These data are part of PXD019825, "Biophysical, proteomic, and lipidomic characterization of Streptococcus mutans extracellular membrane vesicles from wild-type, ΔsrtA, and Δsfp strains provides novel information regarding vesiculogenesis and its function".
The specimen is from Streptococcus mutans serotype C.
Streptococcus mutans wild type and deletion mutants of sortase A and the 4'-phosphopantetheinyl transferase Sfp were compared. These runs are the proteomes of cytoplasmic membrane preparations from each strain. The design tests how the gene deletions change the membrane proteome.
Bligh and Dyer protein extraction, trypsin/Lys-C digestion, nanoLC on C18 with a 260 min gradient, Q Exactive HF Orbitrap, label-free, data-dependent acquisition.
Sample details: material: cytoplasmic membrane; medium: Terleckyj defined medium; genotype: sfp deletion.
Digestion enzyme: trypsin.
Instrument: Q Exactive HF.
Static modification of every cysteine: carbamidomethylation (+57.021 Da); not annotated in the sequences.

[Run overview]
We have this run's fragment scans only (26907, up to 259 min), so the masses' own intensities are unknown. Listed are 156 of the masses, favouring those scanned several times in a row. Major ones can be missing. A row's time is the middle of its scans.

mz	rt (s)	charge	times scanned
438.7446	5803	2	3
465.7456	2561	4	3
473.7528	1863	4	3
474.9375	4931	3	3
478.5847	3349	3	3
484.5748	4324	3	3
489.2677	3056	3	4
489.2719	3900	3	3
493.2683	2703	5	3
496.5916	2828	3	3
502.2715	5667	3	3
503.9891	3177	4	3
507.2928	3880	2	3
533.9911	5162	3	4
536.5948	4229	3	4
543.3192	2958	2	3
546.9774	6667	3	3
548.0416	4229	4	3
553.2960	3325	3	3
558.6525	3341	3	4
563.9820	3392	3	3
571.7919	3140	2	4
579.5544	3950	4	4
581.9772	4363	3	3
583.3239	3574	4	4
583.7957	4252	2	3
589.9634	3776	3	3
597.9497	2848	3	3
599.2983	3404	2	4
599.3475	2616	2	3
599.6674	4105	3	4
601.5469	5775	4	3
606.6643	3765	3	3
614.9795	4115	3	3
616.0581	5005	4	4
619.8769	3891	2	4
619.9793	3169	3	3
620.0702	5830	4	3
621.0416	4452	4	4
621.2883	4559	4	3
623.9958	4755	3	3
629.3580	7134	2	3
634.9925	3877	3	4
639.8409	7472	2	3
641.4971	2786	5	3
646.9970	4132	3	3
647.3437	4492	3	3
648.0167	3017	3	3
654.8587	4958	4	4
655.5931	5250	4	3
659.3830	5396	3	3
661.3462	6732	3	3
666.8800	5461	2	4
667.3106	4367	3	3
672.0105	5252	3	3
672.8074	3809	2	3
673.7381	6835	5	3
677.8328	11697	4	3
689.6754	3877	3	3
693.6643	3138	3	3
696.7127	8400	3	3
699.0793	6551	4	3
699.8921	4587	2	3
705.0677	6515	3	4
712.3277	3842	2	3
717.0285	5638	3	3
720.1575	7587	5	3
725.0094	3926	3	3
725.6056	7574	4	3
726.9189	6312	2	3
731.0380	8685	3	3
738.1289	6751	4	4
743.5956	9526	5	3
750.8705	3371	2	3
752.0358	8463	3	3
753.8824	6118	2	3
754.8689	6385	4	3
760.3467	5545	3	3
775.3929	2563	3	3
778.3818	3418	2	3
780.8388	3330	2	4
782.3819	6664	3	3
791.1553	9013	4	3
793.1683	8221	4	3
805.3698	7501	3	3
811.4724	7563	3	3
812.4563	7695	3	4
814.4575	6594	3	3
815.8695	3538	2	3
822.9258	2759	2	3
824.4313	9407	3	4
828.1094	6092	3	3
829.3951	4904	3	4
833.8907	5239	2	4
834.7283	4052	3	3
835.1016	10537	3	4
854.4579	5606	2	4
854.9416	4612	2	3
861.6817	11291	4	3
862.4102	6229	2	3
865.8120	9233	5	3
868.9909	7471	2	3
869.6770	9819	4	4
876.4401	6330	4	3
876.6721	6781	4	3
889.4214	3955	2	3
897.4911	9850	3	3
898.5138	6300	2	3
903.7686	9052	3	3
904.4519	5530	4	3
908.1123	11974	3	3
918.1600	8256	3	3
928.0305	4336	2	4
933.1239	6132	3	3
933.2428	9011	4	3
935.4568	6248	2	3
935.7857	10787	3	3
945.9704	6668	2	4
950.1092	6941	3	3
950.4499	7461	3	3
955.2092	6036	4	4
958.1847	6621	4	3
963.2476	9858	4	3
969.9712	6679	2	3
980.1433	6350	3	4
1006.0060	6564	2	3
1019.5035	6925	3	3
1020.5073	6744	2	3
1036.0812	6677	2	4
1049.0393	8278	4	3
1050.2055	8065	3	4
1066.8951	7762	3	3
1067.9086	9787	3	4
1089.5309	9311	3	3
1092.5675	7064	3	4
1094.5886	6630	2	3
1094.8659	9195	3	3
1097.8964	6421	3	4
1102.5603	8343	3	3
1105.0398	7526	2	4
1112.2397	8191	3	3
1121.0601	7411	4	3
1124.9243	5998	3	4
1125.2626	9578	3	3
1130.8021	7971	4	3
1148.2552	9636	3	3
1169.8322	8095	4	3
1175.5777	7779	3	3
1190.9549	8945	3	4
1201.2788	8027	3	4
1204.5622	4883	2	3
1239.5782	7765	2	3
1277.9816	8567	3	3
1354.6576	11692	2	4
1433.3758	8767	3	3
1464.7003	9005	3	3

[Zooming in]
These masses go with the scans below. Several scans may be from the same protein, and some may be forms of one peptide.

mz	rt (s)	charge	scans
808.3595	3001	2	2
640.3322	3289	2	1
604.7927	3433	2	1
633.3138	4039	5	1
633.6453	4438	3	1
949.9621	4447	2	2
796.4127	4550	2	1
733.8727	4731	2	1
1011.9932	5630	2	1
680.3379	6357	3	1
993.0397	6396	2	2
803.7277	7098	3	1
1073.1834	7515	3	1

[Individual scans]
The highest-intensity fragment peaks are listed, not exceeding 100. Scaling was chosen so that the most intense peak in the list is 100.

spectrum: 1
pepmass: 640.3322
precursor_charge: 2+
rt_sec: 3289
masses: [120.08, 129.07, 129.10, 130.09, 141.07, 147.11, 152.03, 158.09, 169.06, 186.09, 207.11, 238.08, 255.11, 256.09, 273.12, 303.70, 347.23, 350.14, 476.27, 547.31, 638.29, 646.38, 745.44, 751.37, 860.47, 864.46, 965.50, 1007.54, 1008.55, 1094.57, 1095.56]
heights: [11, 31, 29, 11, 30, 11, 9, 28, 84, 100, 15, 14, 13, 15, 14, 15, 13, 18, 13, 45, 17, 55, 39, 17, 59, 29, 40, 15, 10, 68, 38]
Suggested sequence: GQSFDVVAETVK (0.99)
From: UPF0210 protein SMU_73 (SMU_73, Q8DWH7)
Marked peaks: y(1) at 147.11, y(3) at 347.23, y(4) at 476.27, y(5) at 547.31, y(6) at 646.38, y(7) at 745.44, y(8) at 860.47, y(9) at 1007.54, y(10) at 1094.57, b(2) at 186.09, b(3) at 273.12, y(1)-H2O at 129.10, y(1)-NH3 at 130.09, b(2)-NH3 at 169.06, b(3)-H2O at 255.11, b(3)-NH3 at 256.09, a(2) at 158.09, internal-SFD at 350.14, immonium F at 120.08

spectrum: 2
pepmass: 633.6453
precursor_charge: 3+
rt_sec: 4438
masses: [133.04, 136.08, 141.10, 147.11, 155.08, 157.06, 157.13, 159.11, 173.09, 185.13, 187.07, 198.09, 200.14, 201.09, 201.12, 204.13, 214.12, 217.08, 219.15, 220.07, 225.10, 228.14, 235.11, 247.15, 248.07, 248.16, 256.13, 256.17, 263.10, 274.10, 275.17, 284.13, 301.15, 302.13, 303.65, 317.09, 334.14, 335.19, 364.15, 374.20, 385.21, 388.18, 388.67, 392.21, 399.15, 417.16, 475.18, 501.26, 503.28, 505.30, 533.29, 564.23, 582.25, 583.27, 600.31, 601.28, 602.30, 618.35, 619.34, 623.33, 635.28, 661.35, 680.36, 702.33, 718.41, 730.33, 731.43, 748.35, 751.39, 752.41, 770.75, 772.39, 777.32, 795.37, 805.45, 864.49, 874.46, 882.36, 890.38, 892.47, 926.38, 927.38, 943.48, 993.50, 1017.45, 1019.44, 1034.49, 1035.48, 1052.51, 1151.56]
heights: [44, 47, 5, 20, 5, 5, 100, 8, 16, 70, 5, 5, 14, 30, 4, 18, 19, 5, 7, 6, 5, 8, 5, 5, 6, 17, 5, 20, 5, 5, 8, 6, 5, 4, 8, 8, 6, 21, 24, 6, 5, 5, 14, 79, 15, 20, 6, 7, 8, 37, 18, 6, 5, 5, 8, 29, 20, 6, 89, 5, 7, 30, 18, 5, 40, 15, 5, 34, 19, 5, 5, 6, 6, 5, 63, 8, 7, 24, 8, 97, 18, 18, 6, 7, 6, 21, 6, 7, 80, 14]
Suggested sequence: ALAETDFVCSSVNIGSTK (0.99)
From: UPF0210 protein SMU_73 (SMU_73, Q8DWH7)
Marked peaks: y(1) at 147.11, y(2) at 248.16, y(3) at 335.19, y(4) at 392.21, y(5) at 505.30, y(6) at 619.34, y(7) at 718.41, y(8) at 805.45, y(9) at 892.47, y(10) at 1052.51, y(11) at 1151.56, b(2) at 185.13, b(3) at 256.17, b(4) at 385.21, b(6) at 601.28, b(7) at 748.35, y(4)-H2O at 374.20, y(9)-H2O at 874.46, y(10)-H2O at 1034.49, y(10)-NH3 at 1035.48, b(6)-H2O at 583.27, b(7)-H2O at 730.33, a(2) at 157.13, internal-AE-CO at 173.09, internal-NI-CO at 200.14, internal-AE at 201.09, internal-VN at 214.12, internal-TD at 217.08, internal-FV-CO at 219.15, internal-CS-CO at 220.07, internal-NI at 228.14, internal-DF-CO at 235.11, internal-FV at 247.15, internal-CS at 248.07, internal-DF at 263.10, internal-AET-H2O at 284.13, internal-SVN at 301.15, internal-AET at 302.13, internal-TDF at 364.15, internal-SSVN at 388.18, internal-AETD at 417.16, immonium C(cam) at 133.04
Probably co-isolated: QNLEDHGIELAFGETVK (3+), giving y(5) at 533.29, y(6) at 680.36, y(7) at 751.39, y(8) at 864.49

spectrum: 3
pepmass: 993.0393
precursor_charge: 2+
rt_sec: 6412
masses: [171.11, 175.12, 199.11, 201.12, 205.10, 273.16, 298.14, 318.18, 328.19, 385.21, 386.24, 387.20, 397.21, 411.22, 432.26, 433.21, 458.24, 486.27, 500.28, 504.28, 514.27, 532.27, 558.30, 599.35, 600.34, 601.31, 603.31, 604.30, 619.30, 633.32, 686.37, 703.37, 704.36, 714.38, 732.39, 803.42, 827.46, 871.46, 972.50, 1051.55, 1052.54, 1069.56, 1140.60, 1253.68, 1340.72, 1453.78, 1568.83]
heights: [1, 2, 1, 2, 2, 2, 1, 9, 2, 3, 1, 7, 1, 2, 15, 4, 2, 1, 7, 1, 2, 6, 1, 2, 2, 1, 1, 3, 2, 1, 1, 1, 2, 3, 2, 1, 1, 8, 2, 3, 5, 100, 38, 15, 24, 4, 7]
Suggested sequence: FGIVDLSLAPTPAVGDSVAR (0.99)
From: UPF0210 protein SMU_73 (SMU_73, Q8DWH7)
Marked peaks: y(1) at 175.12, y(4) at 432.26, y(6) at 604.30, y(7) at 703.37, y(9) at 871.46, y(10) at 972.50, y(11) at 1069.56, y(12) at 1140.60, y(13) at 1253.68, y(14) at 1340.72, y(15) at 1453.78, y(16) at 1568.83, b(2) at 205.10, b(3) at 318.18, b(5) at 532.27, b(7) at 732.39, y(11)-H2O at 1051.55, y(11)-NH3 at 1052.54, b(5)-H2O at 514.27, b(7)-H2O at 714.38, b(8)-H2O at 827.46, a(5) at 504.28, internal-GI at 171.11, internal-PT at 199.11, internal-LS at 201.12, internal-IVD at 328.19, internal-GIVD at 385.21

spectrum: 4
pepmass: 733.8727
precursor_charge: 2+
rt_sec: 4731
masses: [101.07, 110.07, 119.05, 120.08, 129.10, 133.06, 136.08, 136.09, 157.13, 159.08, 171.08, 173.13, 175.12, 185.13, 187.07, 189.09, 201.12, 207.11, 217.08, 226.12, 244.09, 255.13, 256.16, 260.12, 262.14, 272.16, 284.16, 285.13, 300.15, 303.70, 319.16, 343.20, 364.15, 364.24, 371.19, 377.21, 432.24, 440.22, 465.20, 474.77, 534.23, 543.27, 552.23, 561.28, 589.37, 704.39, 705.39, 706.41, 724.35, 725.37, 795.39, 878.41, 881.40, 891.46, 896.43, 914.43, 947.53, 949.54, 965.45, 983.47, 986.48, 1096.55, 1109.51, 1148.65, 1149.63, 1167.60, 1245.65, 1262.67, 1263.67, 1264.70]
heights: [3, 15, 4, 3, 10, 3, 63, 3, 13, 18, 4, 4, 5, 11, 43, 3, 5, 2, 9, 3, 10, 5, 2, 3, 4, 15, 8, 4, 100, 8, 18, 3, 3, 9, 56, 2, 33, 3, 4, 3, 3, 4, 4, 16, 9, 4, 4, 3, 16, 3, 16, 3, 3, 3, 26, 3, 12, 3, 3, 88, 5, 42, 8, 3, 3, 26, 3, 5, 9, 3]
Suggested sequence: DALAISTAYELGDK (0.99)
From: Transcription termination/antitermination protein NusA (nusA, A0AAX1K075)
Marked peaks: y(2) at 262.14, y(3) at 319.16, y(4) at 432.24, y(5) at 561.28, y(6) at 724.35, y(7) at 795.39, y(8) at 896.43, y(9) at 983.47, y(10) at 1096.55, y(11) at 1167.60, b(2) at 187.07, b(3) at 300.15, b(4) at 371.19, y(1)-H2O at 129.10, y(5)-H2O at 543.27, y(8)-H2O at 878.41, y(9)-H2O at 965.45, y(12)-H2O at 1262.67, a(2) at 159.08, a(3) at 272.16, a(4) at 343.20, precursor-NH3++ at 725.37, internal-AL-CO at 157.13, internal-ST-H2O at 171.08, internal-IS-CO at 173.13, internal-AL at 185.13, internal-ST at 189.09, internal-IS at 201.12, internal-ALA at 256.16, internal-STA at 260.12, internal-AYE at 364.15, internal-TAYE at 465.20, immonium Y at 136.08

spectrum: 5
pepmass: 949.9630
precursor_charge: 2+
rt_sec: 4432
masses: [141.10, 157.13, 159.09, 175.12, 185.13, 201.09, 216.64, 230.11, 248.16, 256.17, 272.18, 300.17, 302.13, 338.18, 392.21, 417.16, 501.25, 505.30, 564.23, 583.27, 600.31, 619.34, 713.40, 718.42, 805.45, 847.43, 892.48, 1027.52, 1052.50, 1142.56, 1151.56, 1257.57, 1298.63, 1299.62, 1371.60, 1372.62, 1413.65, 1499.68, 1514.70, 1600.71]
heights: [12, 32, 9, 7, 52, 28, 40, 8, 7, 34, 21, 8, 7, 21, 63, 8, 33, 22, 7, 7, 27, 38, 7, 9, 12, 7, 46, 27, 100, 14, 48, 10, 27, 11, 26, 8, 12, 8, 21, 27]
The same neutral mass as scan 2, at another charge and at about the same time. Shared peaks include scan 2's y(4), y(5), y(6), y(7), y(8), y(9), y(10) and y(11).
Suggested sequence: ALAETDFVCSSVNIGSTK (0.99)
From: UPF0210 protein SMU_73 (SMU_73, Q8DWH7)
Marked peaks: y(2) at 248.16, y(4) at 392.21, y(5) at 505.30, y(6) at 619.34, y(7) at 718.42, y(8) at 805.45, y(9) at 892.48, y(10) at 1052.50, y(11) at 1151.56, y(12) at 1298.63, y(13) at 1413.65, y(14) at 1514.70, b(2) at 185.13, b(3) at 256.17, b(8) at 847.43, b(6)-H2O at 583.27, a(2) at 157.13, internal-AE at 201.09, internal-AET at 302.13, internal-AETD at 417.16
Probably co-isolated: LWTQNDDGEQIVYYR (2+), giving y(1) at 175.12, b(2) at 300.17, y(2) at 338.18, y(3) at 501.25, y(4) at 600.31, y(5) at 713.40, y(8) at 1027.52, y(10) at 1257.57, y(12) at 1499.68

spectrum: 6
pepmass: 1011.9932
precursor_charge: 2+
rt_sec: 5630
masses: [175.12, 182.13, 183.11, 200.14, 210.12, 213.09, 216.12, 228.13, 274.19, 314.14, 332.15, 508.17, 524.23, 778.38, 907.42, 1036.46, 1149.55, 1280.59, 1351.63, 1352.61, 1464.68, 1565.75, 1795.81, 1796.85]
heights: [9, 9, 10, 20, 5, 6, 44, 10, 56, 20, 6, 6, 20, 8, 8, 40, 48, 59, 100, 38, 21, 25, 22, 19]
Suggested sequence: QVTETIAMIEEQNFDVR (0.99)
From: UPF0210 protein SMU_73 (SMU_73, Q8DWH7)
Marked peaks: y(1) at 175.12, y(2) at 274.19, y(6) at 778.38, y(7) at 907.42, y(8) at 1036.46, y(9) at 1149.55, y(10) at 1280.59, y(11) at 1351.63, y(13) at 1565.75, b(2) at 228.13, b(2)-H2O at 210.12, a(2) at 200.14, internal-TET-H2O at 314.14, internal-TET at 332.15

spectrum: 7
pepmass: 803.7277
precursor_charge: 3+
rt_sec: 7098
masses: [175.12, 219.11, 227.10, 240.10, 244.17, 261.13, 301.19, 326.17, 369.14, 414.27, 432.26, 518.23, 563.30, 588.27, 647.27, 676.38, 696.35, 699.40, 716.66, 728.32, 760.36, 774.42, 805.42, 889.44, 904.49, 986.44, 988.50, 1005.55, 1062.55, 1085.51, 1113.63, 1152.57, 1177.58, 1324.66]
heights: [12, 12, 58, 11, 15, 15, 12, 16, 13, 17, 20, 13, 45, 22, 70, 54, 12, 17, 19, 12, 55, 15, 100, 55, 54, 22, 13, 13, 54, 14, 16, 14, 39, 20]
Suggested sequence: IM[Oxidation]EQEIPEVFDGTVEIMSVAR (0.99)
From: Transcription termination/antitermination protein NusA (nusA, A0AAX1K075)
Marked peaks: y(1) at 175.12, y(4) at 432.26, y(5) at 563.30, y(6) at 676.38, y(7) at 805.42, y(8) at 904.49, y(9) at 1005.55, y(10) at 1062.55, y(11) at 1177.58, y(12) at 1324.66, b(2) at 261.13, b(4) at 518.23, b(5) at 647.27, b(6) at 760.36, b(8) at 986.44, b(9) at 1085.51, y(9)-NH3 at 988.50, b(3)-CH4SO at 326.17, b(6)-CH4SO at 696.35, internal-PE at 227.10, internal-PEVFD at 588.27

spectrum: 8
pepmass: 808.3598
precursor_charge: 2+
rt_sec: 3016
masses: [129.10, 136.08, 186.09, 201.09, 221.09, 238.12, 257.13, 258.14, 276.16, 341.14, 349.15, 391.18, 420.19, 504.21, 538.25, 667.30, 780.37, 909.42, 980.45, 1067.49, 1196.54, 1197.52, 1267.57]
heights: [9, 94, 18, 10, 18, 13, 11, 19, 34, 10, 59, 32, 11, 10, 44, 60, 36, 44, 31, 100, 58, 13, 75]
Suggested sequence: YGQAESAEIEFDEK (0.99)
From: Transcription termination/antitermination protein NusA (nusA, A0AAX1K075)
Marked peaks: y(2) at 276.16, y(3) at 391.18, y(4) at 538.25, y(5) at 667.30, y(6) at 780.37, y(7) at 909.42, y(8) at 980.45, y(9) at 1067.49, y(10) at 1196.54, y(11) at 1267.57, b(2) at 221.09, b(3) at 349.15, b(4) at 420.19, y(1)-H2O at 129.10, y(2)-H2O at 258.14, internal-GQ at 186.09, internal-AE at 201.09, internal-GQA at 257.13, immonium Y at 136.08

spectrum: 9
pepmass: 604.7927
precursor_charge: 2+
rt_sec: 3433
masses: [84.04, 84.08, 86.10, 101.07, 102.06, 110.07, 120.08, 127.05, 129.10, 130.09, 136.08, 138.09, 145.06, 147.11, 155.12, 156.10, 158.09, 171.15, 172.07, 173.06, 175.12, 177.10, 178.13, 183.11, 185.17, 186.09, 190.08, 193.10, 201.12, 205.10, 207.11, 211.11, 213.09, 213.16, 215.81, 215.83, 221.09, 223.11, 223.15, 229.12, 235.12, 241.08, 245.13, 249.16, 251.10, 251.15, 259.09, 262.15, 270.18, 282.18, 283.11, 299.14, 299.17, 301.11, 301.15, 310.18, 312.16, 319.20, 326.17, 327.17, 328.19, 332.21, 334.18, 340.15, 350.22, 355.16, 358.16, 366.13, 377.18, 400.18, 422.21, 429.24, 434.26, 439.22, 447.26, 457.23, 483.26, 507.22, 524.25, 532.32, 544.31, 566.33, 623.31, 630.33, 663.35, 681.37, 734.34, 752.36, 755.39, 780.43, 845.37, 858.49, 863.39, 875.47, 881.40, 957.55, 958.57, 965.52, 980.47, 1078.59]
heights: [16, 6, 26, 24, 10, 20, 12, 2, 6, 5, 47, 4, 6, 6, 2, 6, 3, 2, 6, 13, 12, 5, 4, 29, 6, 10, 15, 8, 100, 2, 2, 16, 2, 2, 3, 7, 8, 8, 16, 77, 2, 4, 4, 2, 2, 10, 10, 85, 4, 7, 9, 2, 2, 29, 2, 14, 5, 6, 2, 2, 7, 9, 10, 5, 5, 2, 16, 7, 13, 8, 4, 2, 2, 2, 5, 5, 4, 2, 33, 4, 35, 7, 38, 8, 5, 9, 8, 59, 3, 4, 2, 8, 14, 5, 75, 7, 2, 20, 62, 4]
Suggested sequence: EVVEEVFDSR (0.99)
From: Transcription termination/antitermination protein NusA (nusA, A0AAX1K075)
Marked peaks: y(1) at 175.12, y(2) at 262.15, y(3) at 377.18, y(4) at 524.25, y(5) at 623.31, y(5)++ at 312.16, y(6) at 752.36, y(7) at 881.40, y(8) at 980.47, b(2) at 229.12, b(3) at 328.19, b(4) at 457.23, y(1)-NH3 at 158.09, y(2)-NH3 at 245.13, y(4)-NH3 at 507.22, y(6)-H2O at 734.34, y(7)-H2O at 863.39, b(2)-H2O at 211.11, b(3)-H2O at 310.18, b(4)-H2O at 439.22, a(1) at 102.06, a(2) at 201.12, internal-EE-H2O at 241.08, internal-EE at 259.09, internal-VEE-H2O at 340.15, internal-VEE at 358.16, immonium E-H2O at 84.04, immonium F at 120.08
Probably co-isolated: DGQVIGYLGQVHPQTAK (3+), giving y(1) at 147.11, b(2) at 173.06, b(3) at 301.11, y(3) at 319.20, b(4) at 400.18, y(4) at 447.26, y(5) at 544.31, y(7) at 780.43, y(9) at 965.52, y(10) at 1078.59

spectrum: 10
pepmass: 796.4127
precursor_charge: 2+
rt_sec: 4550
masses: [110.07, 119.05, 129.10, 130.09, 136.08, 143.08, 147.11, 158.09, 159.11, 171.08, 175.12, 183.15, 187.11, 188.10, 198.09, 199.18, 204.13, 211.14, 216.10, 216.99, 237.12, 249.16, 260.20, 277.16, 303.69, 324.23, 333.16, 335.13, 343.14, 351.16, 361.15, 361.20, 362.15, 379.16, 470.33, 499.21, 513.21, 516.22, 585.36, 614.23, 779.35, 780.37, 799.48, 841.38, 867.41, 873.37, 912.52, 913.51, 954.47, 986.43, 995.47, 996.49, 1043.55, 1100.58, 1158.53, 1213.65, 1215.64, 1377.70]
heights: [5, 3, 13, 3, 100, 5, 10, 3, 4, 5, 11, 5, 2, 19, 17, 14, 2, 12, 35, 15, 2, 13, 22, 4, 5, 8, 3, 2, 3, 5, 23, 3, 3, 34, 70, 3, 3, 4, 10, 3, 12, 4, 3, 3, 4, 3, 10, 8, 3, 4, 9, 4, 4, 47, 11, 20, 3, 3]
Suggested sequence: NTYIGMNNVDPILK (0.99)
From: ABC transporter permease (IGS65_007390, A0AAX1K1R0)
Marked peaks: y(1) at 147.11, y(2) at 260.20, y(4) at 470.33, y(5) at 585.36, y(8) at 912.52, y(9) at 1043.55, y(10) at 1100.58, y(11) at 1213.65, b(2) at 216.10, b(3) at 379.16, y(1)-H2O at 129.10, y(1)-NH3 at 130.09, b(2)-H2O at 198.09, b(3)-H2O at 361.15, a(2) at 188.10, a(3) at 351.16, internal-PI-CO at 183.15, internal-PI at 211.14, internal-YI-CO at 249.16, internal-YI at 277.16, internal-PIL at 324.23, immonium Y at 136.08

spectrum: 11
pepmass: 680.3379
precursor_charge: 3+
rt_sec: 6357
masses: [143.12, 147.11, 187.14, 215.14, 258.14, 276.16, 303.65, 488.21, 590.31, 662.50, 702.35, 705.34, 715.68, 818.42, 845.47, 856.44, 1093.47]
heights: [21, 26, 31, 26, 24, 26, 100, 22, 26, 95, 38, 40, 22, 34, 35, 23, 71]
Suggested sequence: TITM[Oxidation]GISLLDCIDSNIEK (0.90)
From: UPF0210 protein SMU_73 (SMU_73, Q8DWH7)
Marked peaks: y(1) at 147.11, y(2) at 276.16, y(5) at 590.31, y(6) at 705.34, y(7) at 818.42, y(9) at 1093.47, b(2) at 215.14, y(2)-H2O at 258.14, b(7)-H2O at 702.35, a(2) at 187.14

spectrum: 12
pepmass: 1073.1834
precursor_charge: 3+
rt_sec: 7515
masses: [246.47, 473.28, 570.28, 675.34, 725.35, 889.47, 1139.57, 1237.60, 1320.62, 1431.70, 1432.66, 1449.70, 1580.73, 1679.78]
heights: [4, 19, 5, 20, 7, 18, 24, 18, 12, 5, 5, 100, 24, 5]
Suggested sequence: LGQTNVADGTLSYFAVMPDSNFTISDNLAR (0.90)
From: ABC transporter permease (IGS65_008980, A0AAX1K216)
Marked peaks: y(4) at 473.28, y(6) at 675.34, y(8) at 889.47, y(11) at 1237.60, y(13) at 1449.70, y(13)++ at 725.35, y(14) at 1580.73, y(15) at 1679.78, b(13) at 1320.62, y(13)-H2O at 1431.70, y(13)-NH3 at 1432.66, b(12)-H2O at 1139.57

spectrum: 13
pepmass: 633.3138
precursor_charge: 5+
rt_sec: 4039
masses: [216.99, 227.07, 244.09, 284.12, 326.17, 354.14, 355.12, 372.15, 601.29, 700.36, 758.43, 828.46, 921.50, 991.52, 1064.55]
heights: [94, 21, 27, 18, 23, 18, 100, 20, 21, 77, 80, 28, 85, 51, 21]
Suggested sequence: QDQVPGETFASHDRIEVYVYKVENNPK (0.60)
From: Transcription termination/antitermination protein NusA (nusA, A0AAX1K075), if the peptide is right
Marked peaks: y(5) at 601.29, y(6) at 700.36, y(7) at 828.46, y(8) at 991.52, b(2) at 244.09, b(3) at 372.15, b(2)-NH3 at 227.07, b(3)-H2O at 354.14, b(3)-NH3 at 355.12, internal-PGE at 284.12

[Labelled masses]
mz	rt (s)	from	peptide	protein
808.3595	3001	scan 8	YGQAESAEIEFDEK	nusA
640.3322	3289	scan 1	GQSFDVVAETVK	SMU_73
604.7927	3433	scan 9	EVVEEVFDSR	nusA
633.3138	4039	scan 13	QDQVPGETFASHDRIEVYVYKVENNPK (uncertain)	nusA, if the peptide is right
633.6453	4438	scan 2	ALAETDFVCSSVNIGSTK	SMU_73
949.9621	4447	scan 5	ALAETDFVCSSVNIGSTK	SMU_73
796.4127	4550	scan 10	NTYIGMNNVDPILK	ABC transporter permease (A0AAX1K1R0)
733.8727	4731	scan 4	DALAISTAYELGDK	nusA
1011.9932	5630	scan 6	QVTETIAMIEEQNFDVR	SMU_73
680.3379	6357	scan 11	TITM[Oxidation]GISLLDCIDSNIEK	SMU_73
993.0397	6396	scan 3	FGIVDLSLAPTPAVGDSVAR	SMU_73
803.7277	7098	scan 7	IM[Oxidation]EQEIPEVFDGTVEIMSVAR	nusA
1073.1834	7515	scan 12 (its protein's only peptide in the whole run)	LGQTNVADGTLSYFAVMPDSNFTISDNLAR	ABC transporter permease (A0AAX1K216) (rests on one peptide)

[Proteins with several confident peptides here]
- Scans 1, 2, 3, 5, 6 and 11: 5 peptides of UPF0210 protein SMU_73 (SMU_73, Q8DWH7). These scans cover residues 5-39, 136-153, 228-239 and 264-283 of its 445 residues.
- Scans 4, 7, 8 and 9: 4 peptides of Transcription termination/antitermination protein NusA (nusA, A0AAX1K075). These scans cover residues 39-52, 63-72, 79-92 and 207-227 of its 397 residues. Scan 13 may belong here too.